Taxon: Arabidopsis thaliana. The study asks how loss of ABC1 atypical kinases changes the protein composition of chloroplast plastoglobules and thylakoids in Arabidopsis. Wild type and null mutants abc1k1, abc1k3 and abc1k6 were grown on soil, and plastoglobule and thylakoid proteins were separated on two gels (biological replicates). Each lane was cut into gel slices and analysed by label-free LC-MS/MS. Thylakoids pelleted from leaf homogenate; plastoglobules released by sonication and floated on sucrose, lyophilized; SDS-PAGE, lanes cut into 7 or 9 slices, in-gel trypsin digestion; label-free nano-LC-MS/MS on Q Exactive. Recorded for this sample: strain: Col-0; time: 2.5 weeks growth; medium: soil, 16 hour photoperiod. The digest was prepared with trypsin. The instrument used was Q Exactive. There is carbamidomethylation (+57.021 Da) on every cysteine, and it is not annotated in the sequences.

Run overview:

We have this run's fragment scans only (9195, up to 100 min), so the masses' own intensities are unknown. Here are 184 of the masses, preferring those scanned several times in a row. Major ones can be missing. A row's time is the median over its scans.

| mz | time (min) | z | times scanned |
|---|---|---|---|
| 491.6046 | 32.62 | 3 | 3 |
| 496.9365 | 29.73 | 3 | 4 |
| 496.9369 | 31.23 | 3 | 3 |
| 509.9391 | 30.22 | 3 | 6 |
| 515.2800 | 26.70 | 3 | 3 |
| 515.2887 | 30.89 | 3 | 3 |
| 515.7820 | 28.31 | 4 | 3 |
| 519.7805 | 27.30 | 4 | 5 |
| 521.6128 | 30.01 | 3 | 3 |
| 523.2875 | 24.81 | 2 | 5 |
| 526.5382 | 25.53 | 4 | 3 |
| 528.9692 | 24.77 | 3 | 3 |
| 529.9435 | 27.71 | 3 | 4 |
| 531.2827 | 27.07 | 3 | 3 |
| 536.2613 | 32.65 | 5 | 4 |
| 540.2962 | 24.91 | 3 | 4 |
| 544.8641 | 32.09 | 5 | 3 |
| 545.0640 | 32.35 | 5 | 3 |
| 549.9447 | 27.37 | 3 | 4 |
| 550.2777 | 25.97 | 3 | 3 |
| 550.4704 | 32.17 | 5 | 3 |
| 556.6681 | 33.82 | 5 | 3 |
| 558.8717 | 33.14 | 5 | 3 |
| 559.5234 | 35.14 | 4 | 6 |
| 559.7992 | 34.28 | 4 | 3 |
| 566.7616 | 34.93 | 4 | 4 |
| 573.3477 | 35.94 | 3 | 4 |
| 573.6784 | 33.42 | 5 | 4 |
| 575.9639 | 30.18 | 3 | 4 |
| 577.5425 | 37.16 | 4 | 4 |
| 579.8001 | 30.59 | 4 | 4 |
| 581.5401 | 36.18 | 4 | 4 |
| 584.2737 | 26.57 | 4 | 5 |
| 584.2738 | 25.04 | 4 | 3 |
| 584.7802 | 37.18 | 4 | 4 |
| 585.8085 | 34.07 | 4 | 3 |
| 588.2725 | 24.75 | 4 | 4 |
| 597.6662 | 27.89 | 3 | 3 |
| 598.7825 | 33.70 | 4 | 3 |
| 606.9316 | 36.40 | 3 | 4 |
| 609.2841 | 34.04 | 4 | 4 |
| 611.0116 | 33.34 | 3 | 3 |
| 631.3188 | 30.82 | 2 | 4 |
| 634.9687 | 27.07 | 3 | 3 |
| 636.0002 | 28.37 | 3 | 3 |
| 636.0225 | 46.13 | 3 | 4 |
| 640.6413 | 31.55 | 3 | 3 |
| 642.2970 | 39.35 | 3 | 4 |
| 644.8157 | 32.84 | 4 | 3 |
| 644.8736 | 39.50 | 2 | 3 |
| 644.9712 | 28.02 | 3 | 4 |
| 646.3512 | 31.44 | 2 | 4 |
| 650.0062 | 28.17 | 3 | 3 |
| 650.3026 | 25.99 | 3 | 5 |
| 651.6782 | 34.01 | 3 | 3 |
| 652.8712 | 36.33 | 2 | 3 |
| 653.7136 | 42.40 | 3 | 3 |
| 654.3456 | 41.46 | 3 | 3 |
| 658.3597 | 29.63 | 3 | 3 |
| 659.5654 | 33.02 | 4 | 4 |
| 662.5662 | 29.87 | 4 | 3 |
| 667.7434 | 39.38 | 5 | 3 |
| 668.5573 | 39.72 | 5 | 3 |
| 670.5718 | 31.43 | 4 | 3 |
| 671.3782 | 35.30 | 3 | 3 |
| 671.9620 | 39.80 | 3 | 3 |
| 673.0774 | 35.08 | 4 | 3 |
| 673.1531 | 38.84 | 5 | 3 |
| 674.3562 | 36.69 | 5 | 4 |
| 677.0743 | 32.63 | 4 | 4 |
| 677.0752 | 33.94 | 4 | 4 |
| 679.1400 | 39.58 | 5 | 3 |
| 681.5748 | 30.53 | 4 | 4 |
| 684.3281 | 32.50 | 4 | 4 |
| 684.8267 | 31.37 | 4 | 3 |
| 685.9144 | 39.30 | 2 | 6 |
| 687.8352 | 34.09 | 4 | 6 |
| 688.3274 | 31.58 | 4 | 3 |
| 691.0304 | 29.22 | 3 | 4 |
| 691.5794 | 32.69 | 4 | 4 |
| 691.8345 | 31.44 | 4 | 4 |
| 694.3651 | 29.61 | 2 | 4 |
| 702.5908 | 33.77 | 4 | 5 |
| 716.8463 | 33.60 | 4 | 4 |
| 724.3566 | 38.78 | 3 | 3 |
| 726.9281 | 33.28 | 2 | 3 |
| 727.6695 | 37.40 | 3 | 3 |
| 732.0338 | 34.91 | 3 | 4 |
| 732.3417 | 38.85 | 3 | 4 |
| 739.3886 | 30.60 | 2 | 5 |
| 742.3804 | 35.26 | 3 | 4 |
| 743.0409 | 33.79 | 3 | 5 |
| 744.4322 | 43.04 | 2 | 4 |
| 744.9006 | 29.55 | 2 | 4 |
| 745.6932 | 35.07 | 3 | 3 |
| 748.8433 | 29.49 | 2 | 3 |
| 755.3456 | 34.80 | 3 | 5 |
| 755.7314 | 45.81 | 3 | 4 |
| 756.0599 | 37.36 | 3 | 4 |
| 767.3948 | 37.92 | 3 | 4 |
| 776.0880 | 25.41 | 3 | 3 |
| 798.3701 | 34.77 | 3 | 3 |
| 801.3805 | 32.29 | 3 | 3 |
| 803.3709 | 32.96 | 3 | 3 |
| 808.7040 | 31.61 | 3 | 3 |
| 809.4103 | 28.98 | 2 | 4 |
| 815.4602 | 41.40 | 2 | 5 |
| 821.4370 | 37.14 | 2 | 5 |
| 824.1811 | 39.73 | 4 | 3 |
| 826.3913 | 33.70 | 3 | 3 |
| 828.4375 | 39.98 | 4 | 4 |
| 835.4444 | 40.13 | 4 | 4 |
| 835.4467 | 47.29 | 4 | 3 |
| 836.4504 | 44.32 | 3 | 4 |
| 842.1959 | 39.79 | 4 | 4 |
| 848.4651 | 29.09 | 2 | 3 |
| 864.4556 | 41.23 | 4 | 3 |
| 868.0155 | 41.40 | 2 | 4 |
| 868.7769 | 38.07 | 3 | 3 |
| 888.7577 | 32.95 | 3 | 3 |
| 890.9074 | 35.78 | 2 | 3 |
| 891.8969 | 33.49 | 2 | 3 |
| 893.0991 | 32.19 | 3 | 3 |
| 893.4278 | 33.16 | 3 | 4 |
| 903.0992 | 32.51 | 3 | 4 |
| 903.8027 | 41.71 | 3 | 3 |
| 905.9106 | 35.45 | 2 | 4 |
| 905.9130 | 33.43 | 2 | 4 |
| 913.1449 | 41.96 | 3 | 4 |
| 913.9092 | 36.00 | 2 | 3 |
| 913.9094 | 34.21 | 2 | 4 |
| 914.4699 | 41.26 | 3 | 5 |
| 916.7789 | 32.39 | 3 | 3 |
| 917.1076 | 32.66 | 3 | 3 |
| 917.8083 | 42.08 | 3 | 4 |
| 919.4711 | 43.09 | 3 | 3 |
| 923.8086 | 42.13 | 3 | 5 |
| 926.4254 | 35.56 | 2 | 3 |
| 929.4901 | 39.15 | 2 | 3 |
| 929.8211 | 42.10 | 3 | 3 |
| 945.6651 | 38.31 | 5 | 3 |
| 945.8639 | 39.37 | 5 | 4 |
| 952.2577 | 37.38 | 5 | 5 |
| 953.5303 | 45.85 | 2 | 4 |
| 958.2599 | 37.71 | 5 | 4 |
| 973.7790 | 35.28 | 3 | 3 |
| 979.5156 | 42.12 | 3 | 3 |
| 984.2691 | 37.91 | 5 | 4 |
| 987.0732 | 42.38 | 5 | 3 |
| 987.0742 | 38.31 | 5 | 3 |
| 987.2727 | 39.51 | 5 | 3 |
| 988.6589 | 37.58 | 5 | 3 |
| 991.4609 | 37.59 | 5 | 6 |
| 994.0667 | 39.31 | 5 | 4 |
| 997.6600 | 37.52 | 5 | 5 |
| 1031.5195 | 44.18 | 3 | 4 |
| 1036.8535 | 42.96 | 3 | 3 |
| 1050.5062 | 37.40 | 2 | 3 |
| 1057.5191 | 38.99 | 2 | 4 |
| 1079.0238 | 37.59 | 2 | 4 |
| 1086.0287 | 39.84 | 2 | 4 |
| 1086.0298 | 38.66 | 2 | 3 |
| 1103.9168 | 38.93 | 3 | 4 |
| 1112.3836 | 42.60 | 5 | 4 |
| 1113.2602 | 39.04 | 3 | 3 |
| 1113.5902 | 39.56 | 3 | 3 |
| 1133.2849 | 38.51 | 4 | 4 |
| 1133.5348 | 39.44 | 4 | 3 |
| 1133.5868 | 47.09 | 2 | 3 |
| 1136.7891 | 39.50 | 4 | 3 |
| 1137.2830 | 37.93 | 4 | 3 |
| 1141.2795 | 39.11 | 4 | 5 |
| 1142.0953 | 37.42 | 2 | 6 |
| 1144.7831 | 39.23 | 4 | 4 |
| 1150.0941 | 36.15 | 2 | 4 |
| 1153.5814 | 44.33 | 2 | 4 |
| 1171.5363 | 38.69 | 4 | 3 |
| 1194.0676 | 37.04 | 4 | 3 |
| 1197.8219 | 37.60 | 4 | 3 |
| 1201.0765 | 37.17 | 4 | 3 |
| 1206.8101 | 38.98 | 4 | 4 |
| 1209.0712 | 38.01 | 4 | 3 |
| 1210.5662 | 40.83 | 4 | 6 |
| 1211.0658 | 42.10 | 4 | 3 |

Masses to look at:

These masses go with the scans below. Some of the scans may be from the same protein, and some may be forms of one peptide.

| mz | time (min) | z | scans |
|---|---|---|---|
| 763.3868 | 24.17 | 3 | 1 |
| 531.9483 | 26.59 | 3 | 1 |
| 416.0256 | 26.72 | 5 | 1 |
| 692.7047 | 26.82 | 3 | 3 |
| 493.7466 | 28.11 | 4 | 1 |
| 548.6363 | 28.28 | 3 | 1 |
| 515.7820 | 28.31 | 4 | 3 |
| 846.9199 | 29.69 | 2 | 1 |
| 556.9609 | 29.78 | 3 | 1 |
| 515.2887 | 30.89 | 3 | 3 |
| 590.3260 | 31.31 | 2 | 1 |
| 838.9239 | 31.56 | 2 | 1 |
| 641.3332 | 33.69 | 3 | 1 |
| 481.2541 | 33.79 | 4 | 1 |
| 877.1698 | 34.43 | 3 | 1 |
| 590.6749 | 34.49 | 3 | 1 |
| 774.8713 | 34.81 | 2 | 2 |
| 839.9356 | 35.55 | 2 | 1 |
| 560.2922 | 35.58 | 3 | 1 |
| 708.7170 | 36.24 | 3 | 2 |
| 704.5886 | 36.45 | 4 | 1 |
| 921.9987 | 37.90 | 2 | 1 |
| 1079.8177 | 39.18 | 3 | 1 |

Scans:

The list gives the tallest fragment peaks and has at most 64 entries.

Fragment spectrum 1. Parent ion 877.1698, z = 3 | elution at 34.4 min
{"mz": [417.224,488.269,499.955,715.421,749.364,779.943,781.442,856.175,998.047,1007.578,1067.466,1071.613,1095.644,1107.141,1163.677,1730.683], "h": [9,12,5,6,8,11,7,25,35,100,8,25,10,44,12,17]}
Best candidate: GM(+15.99)VLAKPGSITPHTKFEAIIYVLK
Certainty: 0.90
Competing matches: none
Peak identities: 417.224 [b4], 779.943 [y13++], 998.047 [b19++], 1007.578 [y18++], 1071.613 [y19++], 1095.644 [y9], 1107.141 [y20++], 1163.677 [y21++]

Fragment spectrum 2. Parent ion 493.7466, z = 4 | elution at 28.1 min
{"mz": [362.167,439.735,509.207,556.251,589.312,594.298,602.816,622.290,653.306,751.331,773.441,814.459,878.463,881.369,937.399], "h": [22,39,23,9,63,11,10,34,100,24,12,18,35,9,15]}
Best candidate: VRNDLEETLPKPYM(+15.99)AR plus an aluminium ion in place of three protons (+23.958 Da), site not determined
Certainty: 0.40
Competing matches: none
Peak identities: 439.735 [y7++], 509.207 [b4], 556.251 [y4], 589.312 [y5-CH4SO], 594.298 [a5], 602.816 [y10-NH3++], 622.290 [b5], 653.306 [y5], 751.331 [b6], 814.459 [y7-CH4SO], 878.463 [y7]

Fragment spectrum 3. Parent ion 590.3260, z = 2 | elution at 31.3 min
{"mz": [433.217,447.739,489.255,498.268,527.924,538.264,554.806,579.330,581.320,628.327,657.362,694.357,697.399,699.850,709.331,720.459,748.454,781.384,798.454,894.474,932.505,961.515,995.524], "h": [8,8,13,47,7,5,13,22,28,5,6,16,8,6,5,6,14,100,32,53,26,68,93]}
Best candidate: ALTLSDFEKR
Certainty: 0.99
Competing matches: none
Peak identities: 447.739 [y7++], 489.255 [y8-H2O++], 498.268 [y8++], 554.806 [y9++], 579.330 [y4], 581.320 [parent-H2O++], 694.357 [y5], 781.384 [y6], 894.474 [y7], 995.524 [y8]

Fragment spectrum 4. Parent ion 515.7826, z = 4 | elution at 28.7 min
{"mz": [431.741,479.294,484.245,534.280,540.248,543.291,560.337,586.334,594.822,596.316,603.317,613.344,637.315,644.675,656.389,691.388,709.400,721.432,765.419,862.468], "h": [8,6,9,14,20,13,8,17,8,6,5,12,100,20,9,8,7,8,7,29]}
Best candidate: KVRNDLEETLPKPYMAR
Certainty: 0.90
Competing matches: none
Peak identities: 431.741 [y7++], 484.245 [b8-NH3++], 534.280 [b9-H2O++], 543.291 [b9++], 594.822 [y10-NH3++], 596.316 [b5-NH3], 603.317 [y10++], 613.344 [b5], 637.315 [y5], 644.675 [y16+++], 709.400 [b6-NH3], 765.419 [y6], 862.468 [y7]

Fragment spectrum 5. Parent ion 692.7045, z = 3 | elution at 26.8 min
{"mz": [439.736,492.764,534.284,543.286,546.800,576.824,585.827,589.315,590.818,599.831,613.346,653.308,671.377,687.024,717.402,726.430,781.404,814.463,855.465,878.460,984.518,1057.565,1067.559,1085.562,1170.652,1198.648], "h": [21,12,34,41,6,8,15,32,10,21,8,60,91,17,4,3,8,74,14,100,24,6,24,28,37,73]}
Against scan 4, this peptide measures about 15.99 Da heavier. The peaks in common include scan 4's b5 and b9++. Moved by the same mass, divided by the ion's charge: scan 4's y5 to 653.308, y6 to 781.404, y7 to 878.460, y7++ to 439.736.
Best candidate: KVRNDLEETLPKPYM(+15.99)AR
Certainty: 0.99
Competing matches: none
Peak identities: 439.736 [y7++], 492.764 [b8++], 534.284 [b9-H2O++], 543.286 [b9++], 546.800 [y9++], 589.315 [y5-CH4SO], 590.818 [b10-H2O++], 599.831 [b10++], 613.346 [b5], 653.308 [y5], 671.377 [parent-CH4SO+++], 687.024 [parent-NH3+++], 726.430 [b6], 781.404 [y6], 814.463 [y7-CH4SO], 855.465 [b7], 878.460 [y7], 984.518 [b8], 1057.565 [a9], 1067.559 [b9-H2O], 1085.562 [b9], 1170.652 [a10], 1198.648 [b10]

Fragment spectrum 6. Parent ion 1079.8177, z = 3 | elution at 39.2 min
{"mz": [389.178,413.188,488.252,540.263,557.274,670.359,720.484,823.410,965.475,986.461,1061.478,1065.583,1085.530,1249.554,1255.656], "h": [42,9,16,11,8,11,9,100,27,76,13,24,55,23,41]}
Best candidate: GM(+15.99)SVM(+15.99)QQHVAFFDQNDDGIVYPWETYK
Certainty: 0.60
Competing matches: none
Peak identities: 540.263 [y4], 823.410 [y6], 986.461 [y7], 1085.530 [y8], 1255.656 [y10]

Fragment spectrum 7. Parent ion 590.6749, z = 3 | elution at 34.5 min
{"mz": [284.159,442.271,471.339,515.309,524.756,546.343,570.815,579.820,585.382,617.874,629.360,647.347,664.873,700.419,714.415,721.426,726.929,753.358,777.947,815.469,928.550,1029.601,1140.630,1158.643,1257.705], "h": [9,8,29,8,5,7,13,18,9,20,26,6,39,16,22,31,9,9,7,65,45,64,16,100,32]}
Best candidate: GSALLAVETLTENPKVK
Certainty: 0.99
Competing matches: none
Peak identities: 442.271 [b5], 471.339 [y4], 515.309 [y9++], 570.815 [y10-H2O++], 579.820 [y10++], 585.382 [y5], 629.360 [y11++], 664.873 [y12++], 714.415 [y6], 721.426 [y13++], 777.947 [y14++], 815.469 [y7], 928.550 [y8], 1029.601 [y9], 1140.630 [y10-H2O], 1158.643 [y10], 1257.705 [y11]

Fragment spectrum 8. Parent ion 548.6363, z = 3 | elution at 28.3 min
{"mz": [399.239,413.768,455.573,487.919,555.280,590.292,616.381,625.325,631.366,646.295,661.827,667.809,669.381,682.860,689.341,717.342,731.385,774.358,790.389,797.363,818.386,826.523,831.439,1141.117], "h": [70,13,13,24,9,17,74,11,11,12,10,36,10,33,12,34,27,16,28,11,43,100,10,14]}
Best candidate: LRESCATPILTQVR
Certainty: 0.90
Competing matches: none
Peak identities: 399.239 [b3], 413.768 [y7++], 616.381 [y5], 646.295 [b5], 689.341 [a6], 717.342 [b6], 790.389 [a7], 818.386 [b7], 826.523 [y7]

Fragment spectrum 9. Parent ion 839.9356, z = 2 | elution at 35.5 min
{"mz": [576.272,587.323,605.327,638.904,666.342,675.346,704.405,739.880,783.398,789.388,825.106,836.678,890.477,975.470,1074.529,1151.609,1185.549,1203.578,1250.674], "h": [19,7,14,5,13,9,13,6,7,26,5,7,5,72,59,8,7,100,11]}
Best candidate: LSFKEVWNVTEGNR
Certainty: 0.99
Competing matches: none
Peak identities: 576.272 [y5], 587.323 [b5-H2O], 605.327 [b5], 666.342 [y11++], 675.346 [y6], 704.405 [b6], 739.880 [y12++], 783.398 [y13++], 789.388 [y7], 890.477 [b7], 975.470 [y8], 1074.529 [y9], 1185.549 [y10-H2O], 1203.578 [y10]

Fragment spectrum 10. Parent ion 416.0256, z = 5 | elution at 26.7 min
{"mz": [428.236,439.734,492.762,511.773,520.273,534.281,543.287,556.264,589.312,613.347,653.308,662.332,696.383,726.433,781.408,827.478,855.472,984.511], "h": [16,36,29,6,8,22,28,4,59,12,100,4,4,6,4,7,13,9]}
The same neutral mass as scan 5, at another charge and at about the same time. Shared peaks include that scan's b6, b7, b8, b8++, b9++, y5, y6 and y7++.
Best candidate: KVRNDLEETLPKPYM(+15.99)AR
Certainty: 0.99
Competing matches: none
Peak identities: 428.236 [b7++], 439.734 [y7++], 492.762 [b8++], 534.281 [b9-H2O++], 543.287 [b9++], 556.264 [y4], 589.312 [y5-CH4SO], 613.347 [b5], 653.308 [y5], 726.433 [b6], 781.408 [y6], 827.478 [a7], 855.472 [b7], 984.511 [b8]

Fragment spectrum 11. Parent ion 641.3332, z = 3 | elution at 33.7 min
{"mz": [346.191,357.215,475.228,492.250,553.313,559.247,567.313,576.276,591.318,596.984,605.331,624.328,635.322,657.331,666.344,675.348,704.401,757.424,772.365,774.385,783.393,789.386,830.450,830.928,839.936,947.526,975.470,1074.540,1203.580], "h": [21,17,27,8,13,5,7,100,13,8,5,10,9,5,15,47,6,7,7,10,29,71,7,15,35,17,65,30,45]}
Compared with scan 9, the neutral mass is about 243.12 Da heavier. The peaks in common include scan 9's y5, y6, y7, y8, y9, y10, y11++ and y13++. Shifted by that mass: that scan's b6 to 947.526 (b8 here).
Best candidate: DKLSFKEVWNVTEGNR
Certainty: 0.99
Competing matches: none
Peak identities: 357.215 [b3], 475.228 [y4], 492.250 [int SFKE], 559.247 [y5-NH3], 567.313 [b9++], 576.276 [y5], 591.318 [b5], 624.328 [b10++], 657.331 [y6-H2O], 666.344 [y11++], 675.348 [y6], 772.365 [y7-NH3], 774.385 [y13-H2O++], 783.393 [y13++], 789.386 [y7], 830.450 [b7-H2O], 830.928 [y14-H2O++], 839.936 [y14++], 947.526 [b8], 975.470 [y8], 1074.540 [y9], 1203.580 [y10]

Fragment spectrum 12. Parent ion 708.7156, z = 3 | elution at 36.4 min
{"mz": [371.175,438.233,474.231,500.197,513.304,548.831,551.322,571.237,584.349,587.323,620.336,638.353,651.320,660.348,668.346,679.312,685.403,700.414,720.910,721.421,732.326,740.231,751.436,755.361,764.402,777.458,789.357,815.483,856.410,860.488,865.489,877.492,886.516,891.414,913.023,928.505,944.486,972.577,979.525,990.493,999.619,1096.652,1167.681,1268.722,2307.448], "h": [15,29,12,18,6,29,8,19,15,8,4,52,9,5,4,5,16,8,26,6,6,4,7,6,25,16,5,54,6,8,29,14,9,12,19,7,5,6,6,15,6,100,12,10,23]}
Best candidate: (+42.01)-AGEAEALATTAPLAPVTSQRK
Certainty: 0.99
Competing matches: none
Peak identities: 500.197 [b5], 548.831 [y10++], 571.237 [b6], 584.349 [y11++], 685.403 [y13++], 700.414 [y6-H2O], 720.910 [y14++], 755.361 [b8], 777.458 [y15++], 815.483 [y7], 856.410 [b9], 877.492 [y17++], 886.516 [y8], 913.023 [y18++], 999.619 [y9], 1096.652 [y10], 1167.681 [y11], 1268.722 [y12]

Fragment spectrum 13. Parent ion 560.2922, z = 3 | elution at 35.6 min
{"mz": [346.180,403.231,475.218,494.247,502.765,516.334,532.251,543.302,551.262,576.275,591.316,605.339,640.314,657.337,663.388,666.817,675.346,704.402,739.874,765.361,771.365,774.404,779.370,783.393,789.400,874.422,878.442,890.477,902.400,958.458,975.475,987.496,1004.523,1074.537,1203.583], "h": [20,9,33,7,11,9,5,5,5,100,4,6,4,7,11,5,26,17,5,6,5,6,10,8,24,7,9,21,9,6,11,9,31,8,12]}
Same neutral mass as scan 9, at another charge and at about the same time. Recurring here: that scan's y5, y6, y7, y8, y9, y10, y12++ and y13++.
Best candidate: LSFKEVWNVTEGNR
Certainty: 0.99
Competing matches: none
Peak identities: 346.180 [y3], 494.247 [b8-NH3++], 502.765 [b8++], 543.302 [b9-H2O++], 576.275 [y5], 605.339 [b5], 657.337 [y6-H2O], 675.346 [y6], 704.402 [b6], 739.874 [y12++], 783.393 [y13++], 789.400 [y7], 890.477 [b7], 975.475 [y8], 987.496 [b8-NH3], 1004.523 [b8], 1074.537 [y9], 1203.583 [y10]

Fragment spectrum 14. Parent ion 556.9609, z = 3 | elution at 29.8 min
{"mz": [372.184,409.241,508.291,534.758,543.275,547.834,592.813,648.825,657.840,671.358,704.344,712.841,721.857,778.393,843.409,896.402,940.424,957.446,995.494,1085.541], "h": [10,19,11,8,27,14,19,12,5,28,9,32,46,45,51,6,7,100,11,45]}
Best candidate: ILEEVKNGDYVAYR
Certainty: 0.99
Competing matches: none
Peak identities: 508.291 [y4], 534.758 [y9-NH3++], 543.275 [y9++], 592.813 [y10++], 648.825 [y11-NH3++], 657.840 [b12-NH3++], 671.358 [y5], 712.841 [y12-H2O++], 721.857 [y12++], 778.393 [y13++], 843.409 [y7], 940.424 [y8-NH3], 957.446 [y8], 1085.541 [y9]

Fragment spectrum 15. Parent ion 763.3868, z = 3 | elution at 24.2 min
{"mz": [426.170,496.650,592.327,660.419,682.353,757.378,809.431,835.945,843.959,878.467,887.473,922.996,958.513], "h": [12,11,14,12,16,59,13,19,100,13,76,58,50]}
Best candidate: EDGAAASPSPSSRPASVVQYRR
Certainty: 0.60
Competing matches: none
Peak identities: 426.170 [b5-H2O], 757.378 [parent-H2O+++], 843.959 [y15++], 878.467 [y16-H2O++], 887.473 [y16++], 922.996 [y17++], 958.513 [y18++]

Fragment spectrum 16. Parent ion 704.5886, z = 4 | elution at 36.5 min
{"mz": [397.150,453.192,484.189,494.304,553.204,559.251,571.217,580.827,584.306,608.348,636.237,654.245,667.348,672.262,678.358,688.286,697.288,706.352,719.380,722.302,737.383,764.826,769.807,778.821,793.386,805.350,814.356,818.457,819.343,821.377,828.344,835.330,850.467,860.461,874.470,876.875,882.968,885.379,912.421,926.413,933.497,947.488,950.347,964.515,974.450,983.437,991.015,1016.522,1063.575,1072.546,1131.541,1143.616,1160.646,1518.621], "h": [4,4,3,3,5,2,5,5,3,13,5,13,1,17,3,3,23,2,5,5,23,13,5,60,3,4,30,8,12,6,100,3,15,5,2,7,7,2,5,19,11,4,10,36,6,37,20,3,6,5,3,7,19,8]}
Best candidate: HGSDSSTYDTEGRYVPVNLENIFSK
Certainty: 0.99
Competing matches: none
Peak identities: 397.150 [b4], 484.189 [b5], 494.304 [y4], 553.204 [b6-H2O], 571.217 [b6], 580.827 [y10++], 608.348 [y5], 654.245 [b7-H2O], 667.348 [int PVNLEN], 672.262 [b7], 688.286 [b13-H2O++], 697.288 [b13++], 719.380 [y6-H2O], 737.383 [y6], 769.807 [b14-H2O++], 778.821 [b14++], 818.457 [y14++], 819.343 [b15-H2O++], 828.344 [b15++], 835.330 [b8], 850.467 [y7], 874.470 [y15-NH3++], 876.875 [b16++], 882.968 [y15++], 926.413 [b17++], 933.497 [y16++], 947.488 [y8-NH3], 950.347 [b9], 964.515 [y8], 974.450 [b18-H2O++], 983.437 [b18++], 991.015 [y17++], 1063.575 [y9], 1072.546 [y18++], 1143.616 [y10-NH3], 1160.646 [y10]

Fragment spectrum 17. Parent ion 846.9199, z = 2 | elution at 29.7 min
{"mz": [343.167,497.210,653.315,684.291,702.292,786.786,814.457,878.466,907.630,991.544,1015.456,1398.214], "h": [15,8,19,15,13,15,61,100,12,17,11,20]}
Against scan 5, the neutral mass is about 383.27 Da lighter. Recurring here: scan 5's y5 and y7. Shifted by that mass: that scan's b6 to 343.167 (b3 here), b9 to 702.292 (b6 here).
Best candidate: NDLEETLPKPYM(+15.99)AR
Certainty: 0.90
Competing matches: none
Peak identities: 343.167 [b3], 653.315 [y5], 684.291 [b6-H2O], 702.292 [b6], 878.466 [y7], 991.544 [y8]

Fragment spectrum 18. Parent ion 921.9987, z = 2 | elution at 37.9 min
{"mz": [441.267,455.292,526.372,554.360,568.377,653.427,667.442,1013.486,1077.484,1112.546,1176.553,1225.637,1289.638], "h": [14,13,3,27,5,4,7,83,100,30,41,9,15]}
Best candidate: IVVELIVPVACE(+14.02)QGM(+15.99)R
Certainty: 0.30
Competing matches: IVVELIVPVACEQGM(+15.99)R(+14.02) (0.05)
Localization is not certain.
Peak identities under the best match: 554.360 [b5], 667.442 [b6], 1013.486 [y9-CH4SO], 1077.484 [y9], 1176.553 [y10], 1225.637 [y11-CH4SO], 1289.638 [y11]

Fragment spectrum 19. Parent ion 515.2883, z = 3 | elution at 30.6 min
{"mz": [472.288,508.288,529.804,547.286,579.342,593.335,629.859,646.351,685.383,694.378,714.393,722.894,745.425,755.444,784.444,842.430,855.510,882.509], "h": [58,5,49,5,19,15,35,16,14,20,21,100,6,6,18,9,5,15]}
Best candidate: VGETVDLVGLRETR
Certainty: 0.99
Competing matches: none
Peak identities: 472.288 [y8++], 529.804 [y9++], 579.342 [y10++], 629.859 [y11++], 685.383 [b13++], 694.378 [y12++], 714.393 [y6-NH3], 722.894 [y13++]

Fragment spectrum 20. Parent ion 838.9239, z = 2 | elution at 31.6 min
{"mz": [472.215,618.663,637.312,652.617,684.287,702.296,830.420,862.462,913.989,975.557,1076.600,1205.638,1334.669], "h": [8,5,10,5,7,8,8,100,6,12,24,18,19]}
Compared with scan 17, the neutral mass is about 15.99 Da lighter. Recurring here: scan 17's b6. Moved by the same mass: that scan's y5 to 637.312, y7 to 862.462, y8 to 975.557.
Best candidate: NDLEETLPKPYMAR
Certainty: 0.90
Competing matches: none
Peak identities: 637.312 [y5], 684.287 [b6-H2O], 702.296 [b6], 830.420 [parent-NH3++], 862.462 [y7], 975.557 [y8], 1076.600 [y9], 1205.638 [y10], 1334.669 [y11]

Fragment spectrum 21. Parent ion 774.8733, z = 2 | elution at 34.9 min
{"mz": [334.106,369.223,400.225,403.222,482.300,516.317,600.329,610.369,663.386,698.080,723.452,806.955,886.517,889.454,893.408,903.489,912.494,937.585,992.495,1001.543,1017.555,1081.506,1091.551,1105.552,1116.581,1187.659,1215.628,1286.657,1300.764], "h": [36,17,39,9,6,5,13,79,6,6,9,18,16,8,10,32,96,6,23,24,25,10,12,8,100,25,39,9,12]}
Best candidate: M(+15.99)DAVDDYIPIPQR
Certainty: 0.99
Competing matches: none
Peak identities: 334.106 [b3], 400.225 [y3], 610.369 [y5], 723.452 [y6], 886.517 [y7], 1001.543 [y8], 1116.581 [y9], 1215.628 [y10], 1286.657 [y11]

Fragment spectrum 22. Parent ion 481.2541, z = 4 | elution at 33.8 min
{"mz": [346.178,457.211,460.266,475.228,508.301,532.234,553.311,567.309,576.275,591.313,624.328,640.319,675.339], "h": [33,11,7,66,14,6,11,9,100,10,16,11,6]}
The same neutral mass as scan 11, at another charge and at about the same time. The peaks in common include that scan's b5, b9++, b10++, y4, y5 and y6.
Best candidate: DKLSFKEVWNVTEGNR
Certainty: 0.90
Competing matches: none
Peak identities: 346.178 [y3], 457.211 [y4-H2O], 475.228 [y4], 567.309 [b9++], 576.275 [y5], 591.313 [b5], 624.328 [b10++], 675.339 [y6]

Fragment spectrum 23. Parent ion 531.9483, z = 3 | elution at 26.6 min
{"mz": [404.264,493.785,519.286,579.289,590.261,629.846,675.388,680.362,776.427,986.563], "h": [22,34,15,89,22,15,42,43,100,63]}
Best candidate: YATGTNPLTGVDTRK
Certainty: 0.99
Competing matches: none
Peak identities: 404.264 [y3], 493.785 [y9++], 519.286 [y4], 590.261 [b6-H2O], 629.846 [y12++], 675.388 [y6], 680.362 [y13++], 776.427 [y7], 986.563 [y9]

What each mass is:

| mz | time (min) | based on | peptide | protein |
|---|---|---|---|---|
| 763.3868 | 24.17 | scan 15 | EDGAAASPSPSSRPASVVQYRR (uncertain) | ABC1K3, if the peptide is right |
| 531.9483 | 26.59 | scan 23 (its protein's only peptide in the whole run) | YATGTNPLTGVDTRK | TL20.3 (rests on one peptide) |
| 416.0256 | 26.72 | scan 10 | KVRNDLEETLPKPYM(+15.99)AR | PXG3 |
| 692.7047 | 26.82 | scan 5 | KVRNDLEETLPKPYM(+15.99)AR | PXG3 |
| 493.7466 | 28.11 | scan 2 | VRNDLEETLPKPYM(+15.99)AR + an aluminium ion in place of three protons (+23.958 Da) (site open) (only a guess) | PXG3, if the peptide is right |
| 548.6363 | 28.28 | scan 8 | LRESCATPILTQVR | APE1 |
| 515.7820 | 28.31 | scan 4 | KVRNDLEETLPKPYMAR | PXG3 |
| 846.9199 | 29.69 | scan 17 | NDLEETLPKPYM(+15.99)AR | PXG3 |
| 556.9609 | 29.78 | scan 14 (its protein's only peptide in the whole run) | ILEEVKNGDYVAYR | PUR5 (rests on one peptide) |
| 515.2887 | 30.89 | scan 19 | VGETVDLVGLRETR | TUFA |
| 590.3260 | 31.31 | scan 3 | ALTLSDFEKR | APE1 |
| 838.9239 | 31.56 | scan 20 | NDLEETLPKPYMAR | PXG3 |
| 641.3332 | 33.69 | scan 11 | DKLSFKEVWNVTEGNR | PXG3 |
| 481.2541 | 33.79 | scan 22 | DKLSFKEVWNVTEGNR | PXG3 |
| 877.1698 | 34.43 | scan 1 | GM(+15.99)VLAKPGSITPHTKFEAIIYVLK | TUFA |
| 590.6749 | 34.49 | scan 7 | GSALLAVETLTENPKVK | TUFA |
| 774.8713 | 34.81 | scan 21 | M(+15.99)DAVDDYIPIPQR | TUFA |
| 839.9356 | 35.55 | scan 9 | LSFKEVWNVTEGNR | PXG3 |
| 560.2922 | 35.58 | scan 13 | LSFKEVWNVTEGNR | PXG3 |
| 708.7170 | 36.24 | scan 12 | (+42.01)-AGEAEALATTAPLAPVTSQRK | PXG3 |
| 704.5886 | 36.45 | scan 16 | HGSDSSTYDTEGRYVPVNLENIFSK | PXG3 |
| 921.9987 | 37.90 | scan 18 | IVVELIVPVACE(+14.02)QGM(+15.99)R (only a guess) | TUFA, if the peptide is right |
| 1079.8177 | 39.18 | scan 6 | GM(+15.99)SVM(+15.99)QQHVAFFDQNDDGIVYPWETYK (uncertain) | PXG3, if the peptide is right |

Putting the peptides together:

- Scans 1, 7, 19 and 21: 4 peptides of Elongation factor Tu, chloroplastic (TUFA, P17745). These scans cover residues 240-256, 270-282, 316-329 and 367-390 of its 476 residues. Scan 18 may belong here too.
- Scans 3 and 8: 2 peptides of Acclimation of photosynthesis to environment (APE1, A0A219HZL6). These scans cover residues 161-174 and 235-244 of its 431 residues.
- Scans 4, 5, 9, 10, 11, 12, 13, 16, 17, 20 and 22: 6 peptides of Probable peroxygenase 3 (PXG3, O22788). These scans cover residues 2-38, 133-157 and 164-179 of its 236 residues. Scans 2 and 6 may belong here too.